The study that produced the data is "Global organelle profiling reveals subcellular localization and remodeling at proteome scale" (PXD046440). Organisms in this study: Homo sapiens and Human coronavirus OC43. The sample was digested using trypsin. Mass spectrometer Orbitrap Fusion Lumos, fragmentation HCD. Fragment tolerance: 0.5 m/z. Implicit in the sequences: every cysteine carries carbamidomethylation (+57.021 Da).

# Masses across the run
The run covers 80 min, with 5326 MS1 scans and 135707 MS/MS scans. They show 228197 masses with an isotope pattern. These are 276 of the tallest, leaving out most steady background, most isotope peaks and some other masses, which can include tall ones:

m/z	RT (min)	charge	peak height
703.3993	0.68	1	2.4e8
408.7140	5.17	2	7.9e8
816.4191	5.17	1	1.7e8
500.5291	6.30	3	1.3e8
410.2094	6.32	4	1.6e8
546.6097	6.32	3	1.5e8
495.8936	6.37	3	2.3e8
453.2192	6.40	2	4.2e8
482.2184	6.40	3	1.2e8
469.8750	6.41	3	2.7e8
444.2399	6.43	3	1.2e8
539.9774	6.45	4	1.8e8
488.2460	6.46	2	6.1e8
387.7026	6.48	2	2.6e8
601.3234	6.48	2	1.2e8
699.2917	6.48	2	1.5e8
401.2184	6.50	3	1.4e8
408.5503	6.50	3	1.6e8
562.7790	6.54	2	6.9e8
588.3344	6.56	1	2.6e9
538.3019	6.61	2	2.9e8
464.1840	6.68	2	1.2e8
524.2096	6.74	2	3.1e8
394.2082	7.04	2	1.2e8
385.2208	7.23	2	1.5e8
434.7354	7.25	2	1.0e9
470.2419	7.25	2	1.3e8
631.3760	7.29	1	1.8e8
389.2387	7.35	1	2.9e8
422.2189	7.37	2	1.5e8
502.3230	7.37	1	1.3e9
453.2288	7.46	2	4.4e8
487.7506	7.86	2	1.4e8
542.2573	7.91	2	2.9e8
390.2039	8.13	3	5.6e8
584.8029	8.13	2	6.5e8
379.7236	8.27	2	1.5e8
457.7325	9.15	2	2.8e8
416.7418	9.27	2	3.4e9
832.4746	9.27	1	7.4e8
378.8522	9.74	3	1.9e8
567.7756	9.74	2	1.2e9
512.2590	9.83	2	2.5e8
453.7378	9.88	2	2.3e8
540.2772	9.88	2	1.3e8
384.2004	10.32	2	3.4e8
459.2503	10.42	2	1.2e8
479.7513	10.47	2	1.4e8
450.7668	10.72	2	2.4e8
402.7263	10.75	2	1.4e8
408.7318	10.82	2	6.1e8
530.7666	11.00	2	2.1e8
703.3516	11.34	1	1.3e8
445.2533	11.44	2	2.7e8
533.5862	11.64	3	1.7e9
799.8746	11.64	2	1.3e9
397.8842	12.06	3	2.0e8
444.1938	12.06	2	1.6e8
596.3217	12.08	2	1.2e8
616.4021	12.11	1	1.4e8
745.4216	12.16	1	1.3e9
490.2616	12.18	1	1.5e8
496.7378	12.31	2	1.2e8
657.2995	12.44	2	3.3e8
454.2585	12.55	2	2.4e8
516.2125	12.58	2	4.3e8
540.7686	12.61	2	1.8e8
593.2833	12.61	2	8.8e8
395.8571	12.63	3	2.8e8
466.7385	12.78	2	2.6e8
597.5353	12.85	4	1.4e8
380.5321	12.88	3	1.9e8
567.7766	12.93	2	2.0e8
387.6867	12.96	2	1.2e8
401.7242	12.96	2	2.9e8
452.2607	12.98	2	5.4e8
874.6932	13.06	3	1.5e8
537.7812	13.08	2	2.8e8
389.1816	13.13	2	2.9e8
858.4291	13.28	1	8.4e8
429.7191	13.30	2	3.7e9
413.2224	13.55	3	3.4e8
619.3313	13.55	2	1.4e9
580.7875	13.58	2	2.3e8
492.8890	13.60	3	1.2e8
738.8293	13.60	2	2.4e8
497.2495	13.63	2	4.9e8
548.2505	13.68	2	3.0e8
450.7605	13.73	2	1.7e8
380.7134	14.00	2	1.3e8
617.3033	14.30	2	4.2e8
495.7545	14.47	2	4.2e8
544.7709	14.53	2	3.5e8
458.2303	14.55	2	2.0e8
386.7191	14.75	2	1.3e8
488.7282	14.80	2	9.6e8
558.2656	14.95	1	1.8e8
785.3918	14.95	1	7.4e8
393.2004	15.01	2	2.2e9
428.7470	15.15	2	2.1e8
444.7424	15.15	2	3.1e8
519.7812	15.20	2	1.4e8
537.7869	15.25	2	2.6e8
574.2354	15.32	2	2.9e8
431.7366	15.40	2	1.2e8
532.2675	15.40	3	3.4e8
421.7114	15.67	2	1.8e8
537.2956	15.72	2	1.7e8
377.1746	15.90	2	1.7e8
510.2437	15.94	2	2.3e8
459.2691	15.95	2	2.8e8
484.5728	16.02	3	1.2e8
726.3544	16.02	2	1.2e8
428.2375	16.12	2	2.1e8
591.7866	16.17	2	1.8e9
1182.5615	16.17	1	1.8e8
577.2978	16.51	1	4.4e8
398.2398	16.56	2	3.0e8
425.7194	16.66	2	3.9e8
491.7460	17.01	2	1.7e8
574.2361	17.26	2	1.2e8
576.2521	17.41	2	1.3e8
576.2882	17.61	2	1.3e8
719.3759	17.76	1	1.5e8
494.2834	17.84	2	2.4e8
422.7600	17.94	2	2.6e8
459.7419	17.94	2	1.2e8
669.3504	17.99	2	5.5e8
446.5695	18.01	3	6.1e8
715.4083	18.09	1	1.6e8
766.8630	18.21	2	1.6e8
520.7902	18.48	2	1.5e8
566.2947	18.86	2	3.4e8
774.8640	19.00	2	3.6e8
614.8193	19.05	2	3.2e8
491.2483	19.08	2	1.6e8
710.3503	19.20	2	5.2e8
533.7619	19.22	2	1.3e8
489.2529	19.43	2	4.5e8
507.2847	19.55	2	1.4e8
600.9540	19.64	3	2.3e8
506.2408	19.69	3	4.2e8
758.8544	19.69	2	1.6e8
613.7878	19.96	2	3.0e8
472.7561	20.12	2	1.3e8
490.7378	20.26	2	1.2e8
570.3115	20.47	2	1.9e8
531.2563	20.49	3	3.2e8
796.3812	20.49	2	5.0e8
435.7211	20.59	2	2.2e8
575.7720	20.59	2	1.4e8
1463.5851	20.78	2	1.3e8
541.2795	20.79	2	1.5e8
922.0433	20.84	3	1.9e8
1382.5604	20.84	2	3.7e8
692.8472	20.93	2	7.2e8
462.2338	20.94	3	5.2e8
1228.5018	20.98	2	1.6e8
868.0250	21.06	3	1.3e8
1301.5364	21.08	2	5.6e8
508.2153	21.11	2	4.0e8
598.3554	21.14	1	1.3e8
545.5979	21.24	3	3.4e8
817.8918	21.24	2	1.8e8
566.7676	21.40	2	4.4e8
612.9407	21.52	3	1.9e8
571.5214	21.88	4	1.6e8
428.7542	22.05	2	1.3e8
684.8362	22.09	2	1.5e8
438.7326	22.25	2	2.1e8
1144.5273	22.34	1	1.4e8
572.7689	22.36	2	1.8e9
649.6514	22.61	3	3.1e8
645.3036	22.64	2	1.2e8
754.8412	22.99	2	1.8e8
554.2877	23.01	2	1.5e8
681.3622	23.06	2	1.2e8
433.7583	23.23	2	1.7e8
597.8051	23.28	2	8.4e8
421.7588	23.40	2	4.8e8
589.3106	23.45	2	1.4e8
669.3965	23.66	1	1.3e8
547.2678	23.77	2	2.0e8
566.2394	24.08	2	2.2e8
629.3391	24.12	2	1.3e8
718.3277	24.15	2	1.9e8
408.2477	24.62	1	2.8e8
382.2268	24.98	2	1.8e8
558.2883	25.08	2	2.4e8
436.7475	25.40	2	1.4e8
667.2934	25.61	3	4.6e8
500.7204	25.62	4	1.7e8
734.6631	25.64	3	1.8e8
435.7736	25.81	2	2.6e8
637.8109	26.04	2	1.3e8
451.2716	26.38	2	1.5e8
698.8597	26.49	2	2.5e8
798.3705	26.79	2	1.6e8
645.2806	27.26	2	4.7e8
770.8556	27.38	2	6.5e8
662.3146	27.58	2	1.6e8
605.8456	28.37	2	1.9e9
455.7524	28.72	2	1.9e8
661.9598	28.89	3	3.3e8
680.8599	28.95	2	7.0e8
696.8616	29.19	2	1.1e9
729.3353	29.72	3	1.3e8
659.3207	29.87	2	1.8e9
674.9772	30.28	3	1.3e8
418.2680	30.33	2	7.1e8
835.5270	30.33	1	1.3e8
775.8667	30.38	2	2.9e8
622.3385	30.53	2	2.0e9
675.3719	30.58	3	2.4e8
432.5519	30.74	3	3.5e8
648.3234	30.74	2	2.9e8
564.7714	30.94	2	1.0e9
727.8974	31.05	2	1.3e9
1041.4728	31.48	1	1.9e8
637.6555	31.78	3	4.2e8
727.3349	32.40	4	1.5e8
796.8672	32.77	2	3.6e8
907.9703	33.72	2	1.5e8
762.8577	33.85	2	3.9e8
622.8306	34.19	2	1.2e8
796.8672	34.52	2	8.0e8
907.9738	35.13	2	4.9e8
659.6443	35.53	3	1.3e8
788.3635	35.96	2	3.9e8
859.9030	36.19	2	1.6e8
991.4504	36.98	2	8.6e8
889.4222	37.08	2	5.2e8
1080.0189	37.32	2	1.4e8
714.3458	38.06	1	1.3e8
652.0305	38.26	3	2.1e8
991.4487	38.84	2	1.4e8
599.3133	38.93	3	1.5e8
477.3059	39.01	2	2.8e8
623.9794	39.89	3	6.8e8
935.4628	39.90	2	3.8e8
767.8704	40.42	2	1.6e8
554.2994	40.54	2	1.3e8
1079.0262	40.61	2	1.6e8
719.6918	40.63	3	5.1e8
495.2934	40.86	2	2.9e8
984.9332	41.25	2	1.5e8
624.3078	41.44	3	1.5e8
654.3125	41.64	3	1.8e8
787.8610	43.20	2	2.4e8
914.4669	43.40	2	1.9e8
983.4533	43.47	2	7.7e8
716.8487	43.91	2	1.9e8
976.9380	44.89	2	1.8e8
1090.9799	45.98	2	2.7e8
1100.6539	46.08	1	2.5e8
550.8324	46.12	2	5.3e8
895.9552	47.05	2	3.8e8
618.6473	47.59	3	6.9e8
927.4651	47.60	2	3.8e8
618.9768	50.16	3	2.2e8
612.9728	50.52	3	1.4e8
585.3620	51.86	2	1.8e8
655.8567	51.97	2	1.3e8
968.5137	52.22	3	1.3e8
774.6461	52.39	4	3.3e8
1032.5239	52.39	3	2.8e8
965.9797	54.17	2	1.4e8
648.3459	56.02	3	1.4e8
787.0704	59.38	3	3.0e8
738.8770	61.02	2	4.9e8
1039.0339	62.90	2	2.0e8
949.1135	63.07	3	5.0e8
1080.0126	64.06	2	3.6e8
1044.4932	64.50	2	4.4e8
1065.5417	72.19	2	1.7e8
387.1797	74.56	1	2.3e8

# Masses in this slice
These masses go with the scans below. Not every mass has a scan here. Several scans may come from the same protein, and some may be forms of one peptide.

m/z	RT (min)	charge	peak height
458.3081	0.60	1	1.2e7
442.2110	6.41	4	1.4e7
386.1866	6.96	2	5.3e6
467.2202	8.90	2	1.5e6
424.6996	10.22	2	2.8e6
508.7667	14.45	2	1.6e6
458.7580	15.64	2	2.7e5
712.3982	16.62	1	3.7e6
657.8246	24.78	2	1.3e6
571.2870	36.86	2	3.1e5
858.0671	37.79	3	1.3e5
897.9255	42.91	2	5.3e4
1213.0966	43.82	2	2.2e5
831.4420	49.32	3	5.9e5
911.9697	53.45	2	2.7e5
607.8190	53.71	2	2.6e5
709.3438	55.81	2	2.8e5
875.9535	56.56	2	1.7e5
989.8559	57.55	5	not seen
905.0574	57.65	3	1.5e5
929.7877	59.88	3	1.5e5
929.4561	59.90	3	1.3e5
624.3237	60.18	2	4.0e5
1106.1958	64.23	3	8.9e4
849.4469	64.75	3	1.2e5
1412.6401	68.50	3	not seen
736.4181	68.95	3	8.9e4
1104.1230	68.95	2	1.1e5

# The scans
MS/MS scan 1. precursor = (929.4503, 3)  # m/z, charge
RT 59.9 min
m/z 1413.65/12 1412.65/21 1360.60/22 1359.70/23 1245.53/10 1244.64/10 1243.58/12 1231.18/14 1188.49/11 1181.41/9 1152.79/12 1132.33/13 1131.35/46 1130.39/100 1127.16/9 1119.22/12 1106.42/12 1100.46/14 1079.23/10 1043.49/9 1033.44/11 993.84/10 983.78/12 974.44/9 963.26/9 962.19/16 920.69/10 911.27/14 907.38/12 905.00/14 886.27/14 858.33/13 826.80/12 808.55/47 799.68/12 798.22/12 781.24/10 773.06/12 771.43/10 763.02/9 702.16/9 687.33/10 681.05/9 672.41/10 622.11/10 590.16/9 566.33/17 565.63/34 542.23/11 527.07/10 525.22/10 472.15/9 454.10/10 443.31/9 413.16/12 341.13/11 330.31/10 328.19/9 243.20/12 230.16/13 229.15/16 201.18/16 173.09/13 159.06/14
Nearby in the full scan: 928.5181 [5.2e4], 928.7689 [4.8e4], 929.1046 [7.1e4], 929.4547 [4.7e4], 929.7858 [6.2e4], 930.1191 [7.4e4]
Best match: EVLEACALNDDLSILPAGDQTEVGEK (90%)
Labelled peaks:
962.19: y9
1033.44: y10
1130.39: y11
565.63: y11^2
1243.58: y12
229.15: b2
542.23: b5
702.16: b6
886.27: b8
858.33: a8
963.26: y9 M+1
1131.35: y11 M+1
1244.64: y12 M+1

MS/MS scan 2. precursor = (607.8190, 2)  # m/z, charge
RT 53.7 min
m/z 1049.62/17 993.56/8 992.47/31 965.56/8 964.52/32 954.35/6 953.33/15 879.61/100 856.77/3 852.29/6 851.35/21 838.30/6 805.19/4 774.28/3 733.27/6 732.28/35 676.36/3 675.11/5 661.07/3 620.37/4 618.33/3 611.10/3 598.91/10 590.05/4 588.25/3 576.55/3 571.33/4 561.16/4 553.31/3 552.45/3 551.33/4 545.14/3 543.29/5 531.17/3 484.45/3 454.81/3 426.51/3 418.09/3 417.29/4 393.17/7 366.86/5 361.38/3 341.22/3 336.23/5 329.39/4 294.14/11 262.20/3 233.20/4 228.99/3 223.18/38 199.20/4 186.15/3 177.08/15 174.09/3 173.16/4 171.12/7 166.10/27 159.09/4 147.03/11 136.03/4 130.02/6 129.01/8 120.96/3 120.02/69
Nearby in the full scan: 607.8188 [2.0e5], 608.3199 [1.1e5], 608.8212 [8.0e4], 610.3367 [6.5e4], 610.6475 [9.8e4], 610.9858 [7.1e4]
Best match: RFLNSGGFIGF (99%)
Labelled peaks:
166.10: y1
223.18: y2
336.23: y3
417.29: b3
618.33: b5
732.28: b7
879.61: b8
992.47: b9
1049.62: b10
598.91: parent-H2O^2
120.02: imm(F)
733.27: b7 M+1
993.56: b9 M+1

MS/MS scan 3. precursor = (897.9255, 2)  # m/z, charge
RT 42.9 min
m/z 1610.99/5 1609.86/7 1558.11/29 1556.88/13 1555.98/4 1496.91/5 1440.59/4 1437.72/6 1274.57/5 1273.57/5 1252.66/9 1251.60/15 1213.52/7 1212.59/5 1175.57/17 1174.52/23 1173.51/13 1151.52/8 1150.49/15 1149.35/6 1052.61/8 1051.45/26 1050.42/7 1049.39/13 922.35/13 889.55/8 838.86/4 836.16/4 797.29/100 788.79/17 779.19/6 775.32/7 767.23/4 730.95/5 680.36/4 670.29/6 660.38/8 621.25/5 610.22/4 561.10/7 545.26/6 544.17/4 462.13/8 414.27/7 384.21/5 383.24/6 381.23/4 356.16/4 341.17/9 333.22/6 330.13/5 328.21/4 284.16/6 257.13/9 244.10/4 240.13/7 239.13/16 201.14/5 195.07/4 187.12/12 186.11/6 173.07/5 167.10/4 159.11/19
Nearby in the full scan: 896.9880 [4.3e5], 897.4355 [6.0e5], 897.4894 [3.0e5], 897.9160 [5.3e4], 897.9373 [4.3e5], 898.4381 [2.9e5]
Best match: GQAVTLM(+15.99)MDATN(+0.98)MPAVK (45%) or GQAVTLMM(+15.99)DATN(+0.98)MPAVK (25%) or none of these (30%)
Localization is not certain.
Labelled peaks for the leading candidate:
414.27: y4
545.26: y5
660.38: y6
1609.86: y15
186.11: b2
257.13: b3
356.16: b4
239.13: b3-H2O
328.21: a4
1610.99: y15 M+1

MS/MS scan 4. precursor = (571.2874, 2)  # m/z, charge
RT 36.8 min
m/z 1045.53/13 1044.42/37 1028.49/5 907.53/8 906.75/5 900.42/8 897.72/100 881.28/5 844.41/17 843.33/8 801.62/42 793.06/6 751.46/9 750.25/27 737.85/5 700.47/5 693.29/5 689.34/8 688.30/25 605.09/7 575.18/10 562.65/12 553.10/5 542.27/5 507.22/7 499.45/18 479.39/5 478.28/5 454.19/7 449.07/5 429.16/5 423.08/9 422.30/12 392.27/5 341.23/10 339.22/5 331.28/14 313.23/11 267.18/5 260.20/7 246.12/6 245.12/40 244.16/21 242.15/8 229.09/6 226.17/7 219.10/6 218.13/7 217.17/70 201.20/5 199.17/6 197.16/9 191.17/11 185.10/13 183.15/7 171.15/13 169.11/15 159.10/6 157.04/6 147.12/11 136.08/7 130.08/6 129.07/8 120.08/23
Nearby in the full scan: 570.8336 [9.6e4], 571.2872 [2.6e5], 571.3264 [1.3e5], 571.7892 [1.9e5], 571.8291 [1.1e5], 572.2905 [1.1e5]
Best match: PFFGNTFSPK (99%)
Labelled peaks:
147.12: y1
244.16: y2
331.28: y3
478.28: y4
693.29: y6
750.25: y7
897.72: y8
1044.42: y9
245.12: b2
392.27: b3
449.07: b4
129.07: y1-H2O
226.17: y2-H2O
313.23: y3-H2O
881.28: b8-NH3
217.17: a2
120.08: imm(F)
1045.53: y9 M+1

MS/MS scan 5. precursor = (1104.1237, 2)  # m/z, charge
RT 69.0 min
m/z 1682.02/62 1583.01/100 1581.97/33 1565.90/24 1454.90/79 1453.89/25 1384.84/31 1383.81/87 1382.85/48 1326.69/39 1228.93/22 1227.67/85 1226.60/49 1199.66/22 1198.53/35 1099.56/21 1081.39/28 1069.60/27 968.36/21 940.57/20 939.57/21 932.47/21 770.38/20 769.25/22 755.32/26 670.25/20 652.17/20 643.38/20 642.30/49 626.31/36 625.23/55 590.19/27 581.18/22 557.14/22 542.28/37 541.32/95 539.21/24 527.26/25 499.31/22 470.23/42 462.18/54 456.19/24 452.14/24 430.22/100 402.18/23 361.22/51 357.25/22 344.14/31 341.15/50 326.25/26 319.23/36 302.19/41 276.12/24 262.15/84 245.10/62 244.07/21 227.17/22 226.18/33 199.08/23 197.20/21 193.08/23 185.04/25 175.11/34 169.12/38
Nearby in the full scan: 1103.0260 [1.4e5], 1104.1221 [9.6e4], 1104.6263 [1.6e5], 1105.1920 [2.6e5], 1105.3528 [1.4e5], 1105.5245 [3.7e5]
Best match: GLADGLVQAGVGTEALLTPLVGR (95%)
Labelled peaks:
175.11: y1
541.32: y5
642.30: y6
755.32: y7
939.57: y9
1226.60: y12
1382.85: y14
1453.89: y15
1581.97: y16
357.25: b4
527.26: b6
1565.90: b17
499.31: a6
542.28: y5 M+1
643.38: y6 M+1

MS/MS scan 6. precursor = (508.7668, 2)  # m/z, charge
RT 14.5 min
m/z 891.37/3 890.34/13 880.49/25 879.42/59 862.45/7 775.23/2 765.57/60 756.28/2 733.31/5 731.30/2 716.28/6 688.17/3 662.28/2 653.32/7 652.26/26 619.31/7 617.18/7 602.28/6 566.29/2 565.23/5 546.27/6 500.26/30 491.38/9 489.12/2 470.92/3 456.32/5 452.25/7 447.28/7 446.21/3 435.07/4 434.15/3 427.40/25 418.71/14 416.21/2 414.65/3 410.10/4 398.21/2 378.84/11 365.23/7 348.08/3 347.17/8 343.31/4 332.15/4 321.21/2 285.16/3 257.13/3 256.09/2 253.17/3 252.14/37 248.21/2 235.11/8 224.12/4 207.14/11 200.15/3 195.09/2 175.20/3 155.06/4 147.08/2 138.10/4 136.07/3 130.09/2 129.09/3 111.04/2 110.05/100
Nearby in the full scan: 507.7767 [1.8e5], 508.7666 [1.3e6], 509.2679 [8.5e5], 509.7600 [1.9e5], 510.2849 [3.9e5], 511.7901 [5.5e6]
Best match: HNLSLNRY (99%)
Labelled peaks:
652.26: y5
765.57: y6
879.42: y7
252.14: b2
365.23: b3
418.71: b7^2
321.21: y2-NH3
862.45: y7-NH3
235.11: b2-NH3
347.17: b3-H2O
662.28: b6-NH3
224.12: a2
136.07: imm(Y)
653.32: y5 M+1
880.49: y7 M+1

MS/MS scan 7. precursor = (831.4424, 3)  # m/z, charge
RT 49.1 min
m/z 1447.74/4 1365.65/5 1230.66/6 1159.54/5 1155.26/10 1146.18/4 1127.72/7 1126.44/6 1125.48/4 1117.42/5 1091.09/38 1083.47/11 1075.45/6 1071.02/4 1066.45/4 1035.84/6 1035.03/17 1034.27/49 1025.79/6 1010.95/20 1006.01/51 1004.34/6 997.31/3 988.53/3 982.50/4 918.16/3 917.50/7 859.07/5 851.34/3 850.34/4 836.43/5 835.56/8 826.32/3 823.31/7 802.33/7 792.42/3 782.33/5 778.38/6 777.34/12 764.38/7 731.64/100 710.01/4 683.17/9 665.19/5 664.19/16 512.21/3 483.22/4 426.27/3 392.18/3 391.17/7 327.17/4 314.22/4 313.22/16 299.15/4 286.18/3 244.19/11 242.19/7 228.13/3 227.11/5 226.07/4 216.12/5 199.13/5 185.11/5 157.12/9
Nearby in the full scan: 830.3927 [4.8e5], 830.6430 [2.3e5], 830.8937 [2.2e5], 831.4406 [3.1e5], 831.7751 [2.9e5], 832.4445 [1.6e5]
Best match: ALQLGPSRPPTGEALNLLGTDSER (99%)
Labelled peaks:
391.17: y3
664.19: y6
777.34: y7
1004.34: y9
1117.42: y10
835.56: y16^2
1006.01: y19^2
1034.27: y20^2
185.11: b2
313.22: b3
426.27: b4
483.22: b5
823.31: b8
1159.54: b23^2
286.18: y2-H2O
157.12: a2 or y1-H2O
665.19: y6 M+1
778.38: y7 M+1

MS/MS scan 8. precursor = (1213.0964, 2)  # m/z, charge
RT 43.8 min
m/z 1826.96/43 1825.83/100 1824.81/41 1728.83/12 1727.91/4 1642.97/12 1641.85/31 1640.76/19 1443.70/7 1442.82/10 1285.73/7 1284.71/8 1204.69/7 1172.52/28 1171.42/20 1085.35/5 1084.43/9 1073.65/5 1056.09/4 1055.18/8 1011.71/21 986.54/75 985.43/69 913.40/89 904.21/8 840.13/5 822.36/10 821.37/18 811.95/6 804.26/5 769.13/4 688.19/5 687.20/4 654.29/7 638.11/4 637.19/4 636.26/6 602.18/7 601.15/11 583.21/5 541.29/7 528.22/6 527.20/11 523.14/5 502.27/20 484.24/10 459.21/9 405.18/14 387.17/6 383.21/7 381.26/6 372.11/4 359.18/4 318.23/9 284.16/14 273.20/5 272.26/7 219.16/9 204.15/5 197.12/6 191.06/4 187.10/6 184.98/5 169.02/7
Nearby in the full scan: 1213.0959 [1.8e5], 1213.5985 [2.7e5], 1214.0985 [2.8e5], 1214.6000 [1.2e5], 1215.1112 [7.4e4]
Best match: SMVSPVPSPTGTISVPNSCPASPR (99%)
Labelled peaks:
272.26: y2
359.18: y3
527.20: y5
687.20: y6
985.43: y9
1084.43: y10
1171.42: y11
1284.71: y12
1442.82: y14
1640.76: y16
821.37: y16^2
1727.91: y17
1824.81: y18
913.40: y18^2
219.16: b2
318.23: b3
405.18: b4
502.27: b5
601.15: b6
811.95: y16-H2O^2
904.21: y18-H2O^2
387.17: b4-H2O
484.24: b5-H2O
583.21: b6-H2O
191.06: a2
1085.35: y10 M+1
1285.73: y12 M+1
1443.70: y14 M+1

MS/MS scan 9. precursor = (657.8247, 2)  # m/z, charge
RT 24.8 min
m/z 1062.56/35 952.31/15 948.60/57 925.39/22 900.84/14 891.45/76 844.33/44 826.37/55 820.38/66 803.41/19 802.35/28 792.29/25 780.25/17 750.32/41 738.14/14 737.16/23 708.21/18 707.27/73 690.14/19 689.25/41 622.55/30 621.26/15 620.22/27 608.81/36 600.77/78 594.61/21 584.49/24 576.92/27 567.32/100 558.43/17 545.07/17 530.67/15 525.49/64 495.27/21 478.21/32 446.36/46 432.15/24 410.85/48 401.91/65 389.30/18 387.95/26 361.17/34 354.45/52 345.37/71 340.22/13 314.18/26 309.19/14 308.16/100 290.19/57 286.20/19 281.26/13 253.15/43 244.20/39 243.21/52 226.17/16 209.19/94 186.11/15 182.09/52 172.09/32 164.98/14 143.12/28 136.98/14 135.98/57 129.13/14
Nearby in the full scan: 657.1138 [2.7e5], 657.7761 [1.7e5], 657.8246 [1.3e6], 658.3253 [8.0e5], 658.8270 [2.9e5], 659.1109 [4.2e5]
Best match: HAVPTNSLAGNAY (99%)
Labelled peaks:
182.09: y1
253.15: y2
495.27: y5
209.19: b2
308.16: b3
620.22: b6
707.27: b7
820.38: b8
410.85: b8^2
891.45: b9
446.36: b9^2
948.60: b10
1062.56: b11
567.32: b12^2
290.19: b3-H2O
802.35: b8-H2O
135.98: imm(Y)
708.21: b7 M+1

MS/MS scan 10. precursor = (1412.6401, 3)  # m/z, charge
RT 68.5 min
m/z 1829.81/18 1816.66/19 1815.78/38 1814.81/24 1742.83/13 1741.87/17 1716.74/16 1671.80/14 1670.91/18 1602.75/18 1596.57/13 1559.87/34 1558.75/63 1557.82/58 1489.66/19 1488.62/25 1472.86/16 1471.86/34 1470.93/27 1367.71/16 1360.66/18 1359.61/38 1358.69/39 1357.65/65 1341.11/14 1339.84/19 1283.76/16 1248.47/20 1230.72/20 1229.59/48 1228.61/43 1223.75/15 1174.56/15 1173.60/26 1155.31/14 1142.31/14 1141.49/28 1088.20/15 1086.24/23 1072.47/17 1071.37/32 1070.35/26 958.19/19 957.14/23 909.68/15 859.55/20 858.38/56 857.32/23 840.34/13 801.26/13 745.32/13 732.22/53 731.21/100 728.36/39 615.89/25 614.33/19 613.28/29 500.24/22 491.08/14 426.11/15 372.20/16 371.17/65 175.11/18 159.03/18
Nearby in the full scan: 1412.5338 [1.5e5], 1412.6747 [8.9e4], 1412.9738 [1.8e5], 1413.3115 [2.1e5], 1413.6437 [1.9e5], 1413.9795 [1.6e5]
Best match: RENSEDPEESWENLVSDEDFSALSLESANVEDLEPVR (99%)
Labelled peaks:
175.11: y1
371.17: y3
500.24: y4
613.28: y5
728.36: y6
857.32: y7
1070.35: y9
1141.49: y10
1228.61: y11
1357.65: y12
1470.93: y13
1557.82: y14
1670.91: y15
1741.87: y16
731.21: b6
957.14: b8
1086.24: b9
1173.60: b10
1488.62: b12
1602.75: b13
858.38: b14^2
1814.81: b15
1248.47: b21^2
1283.76: b22^2
840.34: y7-NH3
1155.31: b10-H2O
159.03: imm(W)
732.22: b6 M+1
1142.31: y10 M+1
1174.56: b10 M+1
1358.69: y12 M+1
1489.66: b12 M+1
1558.75: y14 M+1
1671.80: y15 M+1
1742.83: y16 M+1

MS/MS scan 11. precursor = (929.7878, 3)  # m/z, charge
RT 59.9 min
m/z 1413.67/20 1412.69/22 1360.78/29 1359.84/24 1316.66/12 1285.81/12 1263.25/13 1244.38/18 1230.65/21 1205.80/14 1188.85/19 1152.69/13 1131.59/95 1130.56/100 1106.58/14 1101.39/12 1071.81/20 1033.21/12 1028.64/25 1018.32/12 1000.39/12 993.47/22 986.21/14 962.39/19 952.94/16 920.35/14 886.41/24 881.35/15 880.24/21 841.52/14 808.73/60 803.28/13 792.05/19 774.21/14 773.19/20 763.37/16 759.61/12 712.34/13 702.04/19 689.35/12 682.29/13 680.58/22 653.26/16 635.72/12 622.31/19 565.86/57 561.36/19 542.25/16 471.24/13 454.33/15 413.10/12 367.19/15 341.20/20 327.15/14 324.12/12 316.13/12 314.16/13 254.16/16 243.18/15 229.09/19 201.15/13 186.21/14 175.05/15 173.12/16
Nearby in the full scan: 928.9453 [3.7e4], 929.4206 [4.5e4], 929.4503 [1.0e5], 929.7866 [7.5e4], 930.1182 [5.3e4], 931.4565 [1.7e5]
Best match: EVLEACALNDDLSILPAGDQTEVGEK with an M+1 precursor (99%)
Labelled peaks:
561.36: y5
962.39: y9
1130.56: y11
565.86: y11^2
622.31: y12^2
229.09: b2
471.24: b4
542.25: b5
773.19: b7
886.41: b8
1000.39: b9
1230.65: b11
316.13: y3-NH3
324.12: b3-H2O
763.37: b14-H2O^2
201.15: a2
314.16: a3

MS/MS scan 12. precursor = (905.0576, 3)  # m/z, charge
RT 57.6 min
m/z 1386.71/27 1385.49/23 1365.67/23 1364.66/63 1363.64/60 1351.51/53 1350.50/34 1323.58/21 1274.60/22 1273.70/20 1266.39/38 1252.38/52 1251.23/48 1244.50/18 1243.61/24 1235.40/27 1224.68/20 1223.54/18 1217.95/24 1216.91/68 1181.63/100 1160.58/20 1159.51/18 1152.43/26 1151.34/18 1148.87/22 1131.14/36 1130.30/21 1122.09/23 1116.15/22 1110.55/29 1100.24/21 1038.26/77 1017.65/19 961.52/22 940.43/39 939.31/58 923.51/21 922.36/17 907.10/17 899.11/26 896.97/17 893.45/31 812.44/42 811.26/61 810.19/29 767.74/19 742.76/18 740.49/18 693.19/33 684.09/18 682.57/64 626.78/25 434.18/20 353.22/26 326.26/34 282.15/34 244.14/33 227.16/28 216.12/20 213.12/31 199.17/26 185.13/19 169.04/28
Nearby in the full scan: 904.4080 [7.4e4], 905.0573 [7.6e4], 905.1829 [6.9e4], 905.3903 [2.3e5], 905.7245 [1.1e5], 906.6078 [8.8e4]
Best match: APLATGEDDDDEVPDLVENFDEASK, carrying a sodium ion in place of a proton (+21.982 Da) at an undetermined site (90%)
Labelled peaks:
434.18: y4
810.19: y7
939.31: y8
1038.26: y9
1151.34: y10
1266.39: y11
1363.64: y12
682.57: y12^2
1130.30: y20^2
1216.91: y22^2
169.04: b2
282.15: b3
353.22: b4
1251.23: b12
1350.50: b13
216.12: y2-H2O
922.36: y16^2 or y8-NH3
899.11: parent-H2O^3
940.43: y8 M+1
1364.66: y12 M+1

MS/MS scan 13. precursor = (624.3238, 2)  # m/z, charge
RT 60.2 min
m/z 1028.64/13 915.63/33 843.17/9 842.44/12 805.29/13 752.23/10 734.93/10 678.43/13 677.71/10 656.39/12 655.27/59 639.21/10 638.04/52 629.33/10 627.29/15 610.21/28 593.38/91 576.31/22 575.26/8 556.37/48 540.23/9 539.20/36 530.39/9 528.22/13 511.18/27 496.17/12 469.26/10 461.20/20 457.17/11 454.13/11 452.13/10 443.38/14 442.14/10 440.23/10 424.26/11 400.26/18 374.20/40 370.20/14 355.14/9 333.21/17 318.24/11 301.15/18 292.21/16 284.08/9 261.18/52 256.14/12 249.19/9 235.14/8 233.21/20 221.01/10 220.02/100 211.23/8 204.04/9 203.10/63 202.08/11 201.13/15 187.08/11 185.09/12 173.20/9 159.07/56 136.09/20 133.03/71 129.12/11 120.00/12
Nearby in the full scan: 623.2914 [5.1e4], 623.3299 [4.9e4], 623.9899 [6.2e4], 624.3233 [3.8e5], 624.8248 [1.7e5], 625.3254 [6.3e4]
Best match: VGVWNVPYISN (99%)
Labelled peaks:
133.03: y1
220.02: y2
333.21: y3
496.17: y4
593.38: y5
256.14: b3
442.14: b4
556.37: b5
655.27: b6
915.63: b8
1028.64: b9
203.10: y2-NH3
575.26: y5-H2O
576.31: y5-NH3
424.26: b4-H2O
129.12: a2
136.09: imm(Y)
159.07: imm(W)
656.39: b6 M+1

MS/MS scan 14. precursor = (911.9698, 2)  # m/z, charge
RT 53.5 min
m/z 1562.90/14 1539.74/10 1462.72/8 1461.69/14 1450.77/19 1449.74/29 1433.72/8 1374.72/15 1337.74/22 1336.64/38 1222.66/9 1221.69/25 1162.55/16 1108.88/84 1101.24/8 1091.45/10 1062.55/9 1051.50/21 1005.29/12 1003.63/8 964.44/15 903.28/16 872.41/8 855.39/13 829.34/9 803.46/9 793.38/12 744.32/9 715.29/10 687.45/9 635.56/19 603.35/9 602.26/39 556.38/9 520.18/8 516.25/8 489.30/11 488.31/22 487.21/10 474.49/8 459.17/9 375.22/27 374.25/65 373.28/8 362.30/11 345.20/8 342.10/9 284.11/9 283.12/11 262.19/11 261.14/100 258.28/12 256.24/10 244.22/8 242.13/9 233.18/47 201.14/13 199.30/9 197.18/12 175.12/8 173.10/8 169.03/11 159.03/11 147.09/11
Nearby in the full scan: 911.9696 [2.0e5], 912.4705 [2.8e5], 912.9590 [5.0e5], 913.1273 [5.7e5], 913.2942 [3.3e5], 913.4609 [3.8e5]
Best match: PYIIDLGSGNGTFLNNK (99%)
Labelled peaks:
147.09: y1
375.22: y3
488.31: y4
793.38: y7
964.44: y9
1051.50: y10
1221.69: y12
1336.64: y13
1449.74: y14
374.25: b3
487.21: b4
602.26: b5
715.29: b6
244.22: y2-NH3
233.18: a2
687.45: a6
261.14: y2 or b2
1562.90: y15 or b15
903.28: parent-H2O^2
603.35: b5 M+1
1222.66: y12 M+1
1337.74: y13 M+1
1450.77: y14 M+1

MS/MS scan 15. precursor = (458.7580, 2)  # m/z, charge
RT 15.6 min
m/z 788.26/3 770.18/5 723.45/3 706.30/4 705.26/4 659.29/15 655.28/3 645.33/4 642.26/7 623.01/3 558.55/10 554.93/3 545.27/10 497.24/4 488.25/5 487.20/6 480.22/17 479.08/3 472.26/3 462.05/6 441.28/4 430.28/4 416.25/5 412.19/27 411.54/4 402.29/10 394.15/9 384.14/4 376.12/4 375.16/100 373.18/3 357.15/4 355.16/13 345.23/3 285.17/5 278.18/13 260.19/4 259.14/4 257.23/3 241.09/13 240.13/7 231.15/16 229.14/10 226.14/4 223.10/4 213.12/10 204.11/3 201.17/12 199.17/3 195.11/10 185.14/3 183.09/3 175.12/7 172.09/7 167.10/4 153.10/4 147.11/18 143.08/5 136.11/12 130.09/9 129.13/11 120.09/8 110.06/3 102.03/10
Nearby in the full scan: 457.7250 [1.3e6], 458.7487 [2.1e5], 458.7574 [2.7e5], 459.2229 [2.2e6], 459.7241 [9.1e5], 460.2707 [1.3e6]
Best match: EELERLK (85%) or none of these (15%)
Labelled peaks:
147.11: y1
416.25: y3
545.27: y4
394.15: y6^2
259.14: b2
129.13: y1-H2O
241.09: b2-H2O
102.03: a1
231.15: a2

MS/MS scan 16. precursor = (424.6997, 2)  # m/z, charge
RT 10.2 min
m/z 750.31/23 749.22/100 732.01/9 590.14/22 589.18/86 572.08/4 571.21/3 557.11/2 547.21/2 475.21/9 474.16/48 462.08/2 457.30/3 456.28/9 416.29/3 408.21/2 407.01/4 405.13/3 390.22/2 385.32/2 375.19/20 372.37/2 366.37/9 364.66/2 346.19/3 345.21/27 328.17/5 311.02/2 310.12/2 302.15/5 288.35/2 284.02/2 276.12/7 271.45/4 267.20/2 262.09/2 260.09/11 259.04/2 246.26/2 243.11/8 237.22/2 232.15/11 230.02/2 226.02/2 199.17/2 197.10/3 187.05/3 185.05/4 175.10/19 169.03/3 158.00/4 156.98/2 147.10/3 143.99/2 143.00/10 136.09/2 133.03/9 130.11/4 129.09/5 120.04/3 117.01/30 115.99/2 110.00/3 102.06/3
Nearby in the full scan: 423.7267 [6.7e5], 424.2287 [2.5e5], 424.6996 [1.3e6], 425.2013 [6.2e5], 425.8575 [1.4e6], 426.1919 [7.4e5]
Best match: VCDEAVR (75%) or none of these (25%)
Labelled peaks:
175.10: y1
345.21: y3
474.16: y4
589.18: y5
749.22: y6
260.09: b2
375.19: b3
158.00: y1-NH3
328.17: y3-NH3
456.28: y4-H2O
571.21: y5-H2O
366.37: y6-H2O^2
557.11: b5-H2O
232.15: a2
547.21: a5
475.21: y4 M+1
590.14: y5 M+1
750.31: y6 M+1

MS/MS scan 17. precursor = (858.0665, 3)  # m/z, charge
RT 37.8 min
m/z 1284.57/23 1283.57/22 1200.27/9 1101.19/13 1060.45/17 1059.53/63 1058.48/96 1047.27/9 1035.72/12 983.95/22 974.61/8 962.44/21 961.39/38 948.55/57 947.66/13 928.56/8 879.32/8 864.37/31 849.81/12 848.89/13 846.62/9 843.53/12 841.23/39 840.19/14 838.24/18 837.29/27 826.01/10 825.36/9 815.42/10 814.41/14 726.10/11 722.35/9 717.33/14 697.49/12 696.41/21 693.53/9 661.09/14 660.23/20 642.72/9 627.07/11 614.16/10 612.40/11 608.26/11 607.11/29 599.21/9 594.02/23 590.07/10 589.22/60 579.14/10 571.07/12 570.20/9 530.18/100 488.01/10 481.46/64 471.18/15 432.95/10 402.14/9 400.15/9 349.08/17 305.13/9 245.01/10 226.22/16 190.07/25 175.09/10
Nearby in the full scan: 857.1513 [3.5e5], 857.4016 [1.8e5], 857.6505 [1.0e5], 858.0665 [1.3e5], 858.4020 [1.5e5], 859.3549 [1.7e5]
Best match: (+42.01)-M(+15.99)DSNTAPLGPSCPQPPPAPQPQAR (99%)
Labelled peaks:
175.09: y1
471.18: y4
599.21: y5
696.41: y6
864.37: y8
961.39: y9
481.46: y9^2
1058.48: y10
530.18: y10^2
1283.57: y12
642.72: y12^2
722.35: y13^2
814.41: y15^2
983.95: y19^2
190.07: b1
305.13: b2
607.11: b5
974.61: y19-H2O^2
488.01: b4-H2O
660.23: b6-H2O
579.14: a5
608.26: b5 M+1
697.49: y6 M+1
962.44: y9 M+1
1059.53: y10 M+1

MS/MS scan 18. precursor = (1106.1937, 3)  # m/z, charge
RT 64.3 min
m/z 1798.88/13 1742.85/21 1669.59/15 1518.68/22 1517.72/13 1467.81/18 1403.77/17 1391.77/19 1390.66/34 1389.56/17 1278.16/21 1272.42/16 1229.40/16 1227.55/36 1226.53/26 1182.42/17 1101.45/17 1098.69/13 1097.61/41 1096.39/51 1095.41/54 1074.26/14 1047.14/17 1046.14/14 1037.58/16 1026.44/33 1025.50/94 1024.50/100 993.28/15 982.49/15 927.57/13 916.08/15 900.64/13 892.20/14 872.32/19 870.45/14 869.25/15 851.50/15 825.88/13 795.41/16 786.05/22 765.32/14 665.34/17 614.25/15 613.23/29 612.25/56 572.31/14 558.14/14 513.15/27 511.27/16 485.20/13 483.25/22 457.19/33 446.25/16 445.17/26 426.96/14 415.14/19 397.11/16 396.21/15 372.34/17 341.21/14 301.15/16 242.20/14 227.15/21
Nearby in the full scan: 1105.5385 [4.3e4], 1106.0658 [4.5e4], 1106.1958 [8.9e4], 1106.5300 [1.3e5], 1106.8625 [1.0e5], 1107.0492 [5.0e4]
Best match: RLAGITPCT(+79.97)ETFTGTLQYMAPEIIDQGPR (45%) or RLAGITPCTET(+79.97)FTGTLQYMAPEIIDQGPR (30%) or RLAGITPCTETFT(+79.97)GTLQYMAPEIIDQGPR (10%) or RLAGITPCTETFTGT(+79.97)LQYMAPEIIDQGPR (5%)
Localization is not certain.
Labelled peaks for the leading candidate:
457.19: y4
572.31: y5
1024.50: y9
1095.41: y10
1226.53: y11
1389.56: y12
1517.72: y13
1403.77: y24^2
341.21: b3
511.27: b5
612.25: b6
869.25: b8
900.64: b16^2
1046.14: b18^2
1182.42: b11-H3PO4
665.34: b12-H3PO4^2
851.50: b16-H3PO4^2
242.20: a2
483.25: a5
613.23: b6 M+1

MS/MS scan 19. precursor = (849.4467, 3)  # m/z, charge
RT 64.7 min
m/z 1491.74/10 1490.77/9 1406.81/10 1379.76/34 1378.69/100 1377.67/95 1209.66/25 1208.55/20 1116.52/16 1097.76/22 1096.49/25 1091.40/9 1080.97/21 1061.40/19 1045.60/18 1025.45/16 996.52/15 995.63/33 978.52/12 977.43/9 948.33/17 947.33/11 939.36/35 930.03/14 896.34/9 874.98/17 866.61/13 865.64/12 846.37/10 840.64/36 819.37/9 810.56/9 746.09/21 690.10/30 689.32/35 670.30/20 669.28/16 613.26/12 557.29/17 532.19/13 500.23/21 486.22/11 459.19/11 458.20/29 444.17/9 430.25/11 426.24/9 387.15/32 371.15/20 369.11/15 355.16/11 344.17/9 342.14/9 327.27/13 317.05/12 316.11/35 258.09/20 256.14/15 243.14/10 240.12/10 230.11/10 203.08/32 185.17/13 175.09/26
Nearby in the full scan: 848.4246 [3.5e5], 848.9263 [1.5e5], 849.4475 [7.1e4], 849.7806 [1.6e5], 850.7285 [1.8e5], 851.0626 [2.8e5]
Best match: AMLAAVLEQELPALAENLHQEQK (99%)
Labelled peaks:
532.19: y4
669.28: y5
896.34: y7
1025.45: y8
1096.49: y9
1209.66: y10
1377.67: y12
689.32: y12^2
1490.77: y13
746.09: y13^2
810.56: y14^2
995.63: y17^2
1080.97: y19^2
1116.52: y20^2
203.08: b2
316.11: b3
387.15: b4
458.20: b5
557.29: b6
670.30: b7
258.09: y2-NH3
930.03: y16-H2O^2
369.11: b4-H2O
175.09: a2
430.25: a5
939.36: b18^2 or y16^2
459.19: b5 M+1
1378.69: y12 M+1
1491.74: y13 M+1

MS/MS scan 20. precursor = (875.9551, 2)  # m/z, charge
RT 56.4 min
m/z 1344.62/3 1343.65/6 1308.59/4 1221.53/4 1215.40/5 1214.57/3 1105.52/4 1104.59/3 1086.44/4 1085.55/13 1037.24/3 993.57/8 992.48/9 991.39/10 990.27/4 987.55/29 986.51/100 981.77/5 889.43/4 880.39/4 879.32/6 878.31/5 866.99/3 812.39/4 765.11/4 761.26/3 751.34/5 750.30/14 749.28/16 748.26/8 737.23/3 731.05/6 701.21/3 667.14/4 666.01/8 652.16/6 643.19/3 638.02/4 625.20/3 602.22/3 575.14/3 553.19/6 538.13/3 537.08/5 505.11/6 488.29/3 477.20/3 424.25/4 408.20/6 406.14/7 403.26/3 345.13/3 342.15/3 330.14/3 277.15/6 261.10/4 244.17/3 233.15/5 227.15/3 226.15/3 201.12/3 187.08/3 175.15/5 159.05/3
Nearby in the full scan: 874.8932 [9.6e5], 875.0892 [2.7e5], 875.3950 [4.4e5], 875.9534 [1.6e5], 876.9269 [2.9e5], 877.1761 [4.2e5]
Best match: IFM(+15.99)EEVPGGSLSSLLR (99%)
Labelled peaks:
175.15: y1
488.29: y4
575.14: y5
889.43: y9
986.51: y10
1085.55: y11
1214.57: y12
1343.65: y13
261.10: b2
408.20: b3
537.08: b4
666.01: b5
748.26: b6-NH3
233.15: a2
866.99: parent-H2O^2
667.14: b5 M+1
987.55: y10 M+1
1086.44: y11 M+1
1344.62: y13 M+1

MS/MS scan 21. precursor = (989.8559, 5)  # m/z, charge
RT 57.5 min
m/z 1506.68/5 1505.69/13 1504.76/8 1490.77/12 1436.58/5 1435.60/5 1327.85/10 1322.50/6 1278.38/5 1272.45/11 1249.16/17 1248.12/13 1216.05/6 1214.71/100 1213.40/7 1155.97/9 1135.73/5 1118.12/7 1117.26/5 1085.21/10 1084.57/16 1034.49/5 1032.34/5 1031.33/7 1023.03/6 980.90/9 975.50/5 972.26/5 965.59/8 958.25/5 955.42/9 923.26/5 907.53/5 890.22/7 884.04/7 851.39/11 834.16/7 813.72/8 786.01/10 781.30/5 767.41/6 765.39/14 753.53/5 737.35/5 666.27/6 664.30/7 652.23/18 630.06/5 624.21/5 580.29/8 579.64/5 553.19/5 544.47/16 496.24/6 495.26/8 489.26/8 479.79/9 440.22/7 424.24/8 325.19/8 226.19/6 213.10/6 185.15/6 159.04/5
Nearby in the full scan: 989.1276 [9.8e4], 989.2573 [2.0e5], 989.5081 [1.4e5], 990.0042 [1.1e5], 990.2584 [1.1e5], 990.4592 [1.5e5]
Best match: no peptide assigned

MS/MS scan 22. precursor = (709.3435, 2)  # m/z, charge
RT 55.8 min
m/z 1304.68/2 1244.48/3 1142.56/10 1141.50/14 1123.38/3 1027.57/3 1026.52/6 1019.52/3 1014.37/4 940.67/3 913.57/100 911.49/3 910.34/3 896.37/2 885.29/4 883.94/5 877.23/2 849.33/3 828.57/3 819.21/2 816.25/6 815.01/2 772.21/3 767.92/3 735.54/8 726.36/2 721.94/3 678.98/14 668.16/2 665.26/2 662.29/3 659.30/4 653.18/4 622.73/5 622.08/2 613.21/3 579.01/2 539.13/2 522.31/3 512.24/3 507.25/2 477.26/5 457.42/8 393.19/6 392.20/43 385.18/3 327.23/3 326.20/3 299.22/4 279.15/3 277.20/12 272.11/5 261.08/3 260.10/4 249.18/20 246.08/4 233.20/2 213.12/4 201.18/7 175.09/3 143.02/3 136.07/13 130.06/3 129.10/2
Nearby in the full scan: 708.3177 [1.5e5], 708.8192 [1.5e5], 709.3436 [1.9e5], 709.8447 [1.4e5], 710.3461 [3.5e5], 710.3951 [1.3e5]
Best match: LYDIPYMFEAR (99%)
Labelled peaks:
175.09: y1
246.08: y2
522.31: y4
327.23: y5^2
816.25: y6
913.57: y7
457.42: y7^2
1026.52: y8
1141.50: y9
1304.68: y10
277.20: b2
392.20: b3
249.18: a2
477.26: a4
136.07: imm(Y)
393.19: b3 M+1
1027.57: y8 M+1
1142.56: y9 M+1

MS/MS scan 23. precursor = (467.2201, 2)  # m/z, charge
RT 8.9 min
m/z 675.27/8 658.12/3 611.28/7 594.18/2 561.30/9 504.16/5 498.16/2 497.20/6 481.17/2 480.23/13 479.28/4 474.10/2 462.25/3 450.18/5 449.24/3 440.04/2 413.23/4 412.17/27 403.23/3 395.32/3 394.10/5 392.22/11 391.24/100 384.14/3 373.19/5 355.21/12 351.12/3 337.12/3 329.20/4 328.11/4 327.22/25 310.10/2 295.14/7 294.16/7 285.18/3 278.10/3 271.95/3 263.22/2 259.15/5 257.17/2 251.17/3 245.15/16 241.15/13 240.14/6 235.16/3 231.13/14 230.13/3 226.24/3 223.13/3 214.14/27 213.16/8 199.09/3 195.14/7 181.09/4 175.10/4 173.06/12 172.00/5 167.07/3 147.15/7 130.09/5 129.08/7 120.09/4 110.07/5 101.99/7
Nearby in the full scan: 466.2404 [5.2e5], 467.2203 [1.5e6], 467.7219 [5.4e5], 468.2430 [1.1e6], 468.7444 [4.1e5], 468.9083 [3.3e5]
Best match: EENGIPM(+15.99)K (99%)
Labelled peaks:
147.15: y1
294.16: y2
391.24: y3
561.30: y5
259.15: b2
129.08: y1-H2O
241.15: b2-H2O
355.21: b3-H2O
412.17: b4-H2O
101.99: a1
231.13: a2
392.22: y3 M+1

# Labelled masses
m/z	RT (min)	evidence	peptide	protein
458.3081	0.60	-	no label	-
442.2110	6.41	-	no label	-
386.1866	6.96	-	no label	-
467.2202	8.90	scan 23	EENGIPM(+15.99)K	PPA2
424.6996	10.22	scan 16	VCDEAVR (uncertain)	-
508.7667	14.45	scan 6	HNLSLNRY	FOXK1 (or a close relative)
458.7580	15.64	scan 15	EELERLK	-
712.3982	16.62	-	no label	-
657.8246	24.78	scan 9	HAVPTNSLAGNAY	FOXK1
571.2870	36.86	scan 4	PFFGNTFSPK	CBY1
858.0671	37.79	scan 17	(+42.01)-M(+15.99)DSNTAPLGPSCPQPPPAPQPQAR	WFS1
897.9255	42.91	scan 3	GQAVTLM(+15.99)MDATN(+0.98)MPAVK (only a guess)	FDFT1, if the peptide is right
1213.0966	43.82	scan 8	SMVSPVPSPTGTISVPNSCPASPR	FOXK1
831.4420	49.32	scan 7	ALQLGPSRPPTGEALNLLGTDSER	ABCC10
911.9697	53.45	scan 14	PYIIDLGSGNGTFLNNK	SNIP1
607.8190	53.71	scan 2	RFLNSGGFIGF	PLOD3
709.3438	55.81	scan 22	LYDIPYMFEAR	SND1
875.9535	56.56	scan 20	IFM(+15.99)EEVPGGSLSSLLR	MAP3K6
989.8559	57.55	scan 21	no label	-
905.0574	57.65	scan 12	APLATGEDDDDEVPDLVENFDEASK + a sodium ion in place of a proton (+21.982 Da) (site open)	BTF3
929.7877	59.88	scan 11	EVLEACALNDDLSILPAGDQTEVGEK with an M+1 precursor	ABCC10
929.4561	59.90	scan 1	EVLEACALNDDLSILPAGDQTEVGEK	ABCC10
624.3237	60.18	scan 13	VGVWNVPYISN	PLOD1
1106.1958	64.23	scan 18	RLAGITPCT(+79.97)ETFTGTLQYMAPEIIDQGPR (site uncertain)	MAP3K6
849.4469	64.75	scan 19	AMLAAVLEQELPALAENLHQEQK	MAP3K6
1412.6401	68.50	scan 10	RENSEDPEESWENLVSDEDFSALSLESANVEDLEPVR	DHX29
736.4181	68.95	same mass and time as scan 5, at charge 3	GLADGLVQAGVGTEALLTPLVGR	MAP3K6
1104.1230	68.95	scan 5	GLADGLVQAGVGTEALLTPLVGR	MAP3K6

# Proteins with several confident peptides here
- Scans 1, 7 and 11: 2 peptides of ATP-binding cassette sub-family C member 10 (ABCC10, Q5T3U5). These scans cover residues 367-390 and 697-722 of its 1492 residues.
- Scans 5, 18, 19 and 20: 4 peptides of Mitogen-activated protein kinase kinase kinase 6 (MAP3K6, O95382). These scans cover residues 197-219, 720-735, 796-824 and 1002-1024 of its 1288 residues.
- Scans 6, 8 and 9: 3 peptides of Forkhead box protein K1 (FOXK1, P85037). These scans cover residues 236-259, 355-362 and 628-640 of its 733 residues. 1 of the peptides could also come from a close relative.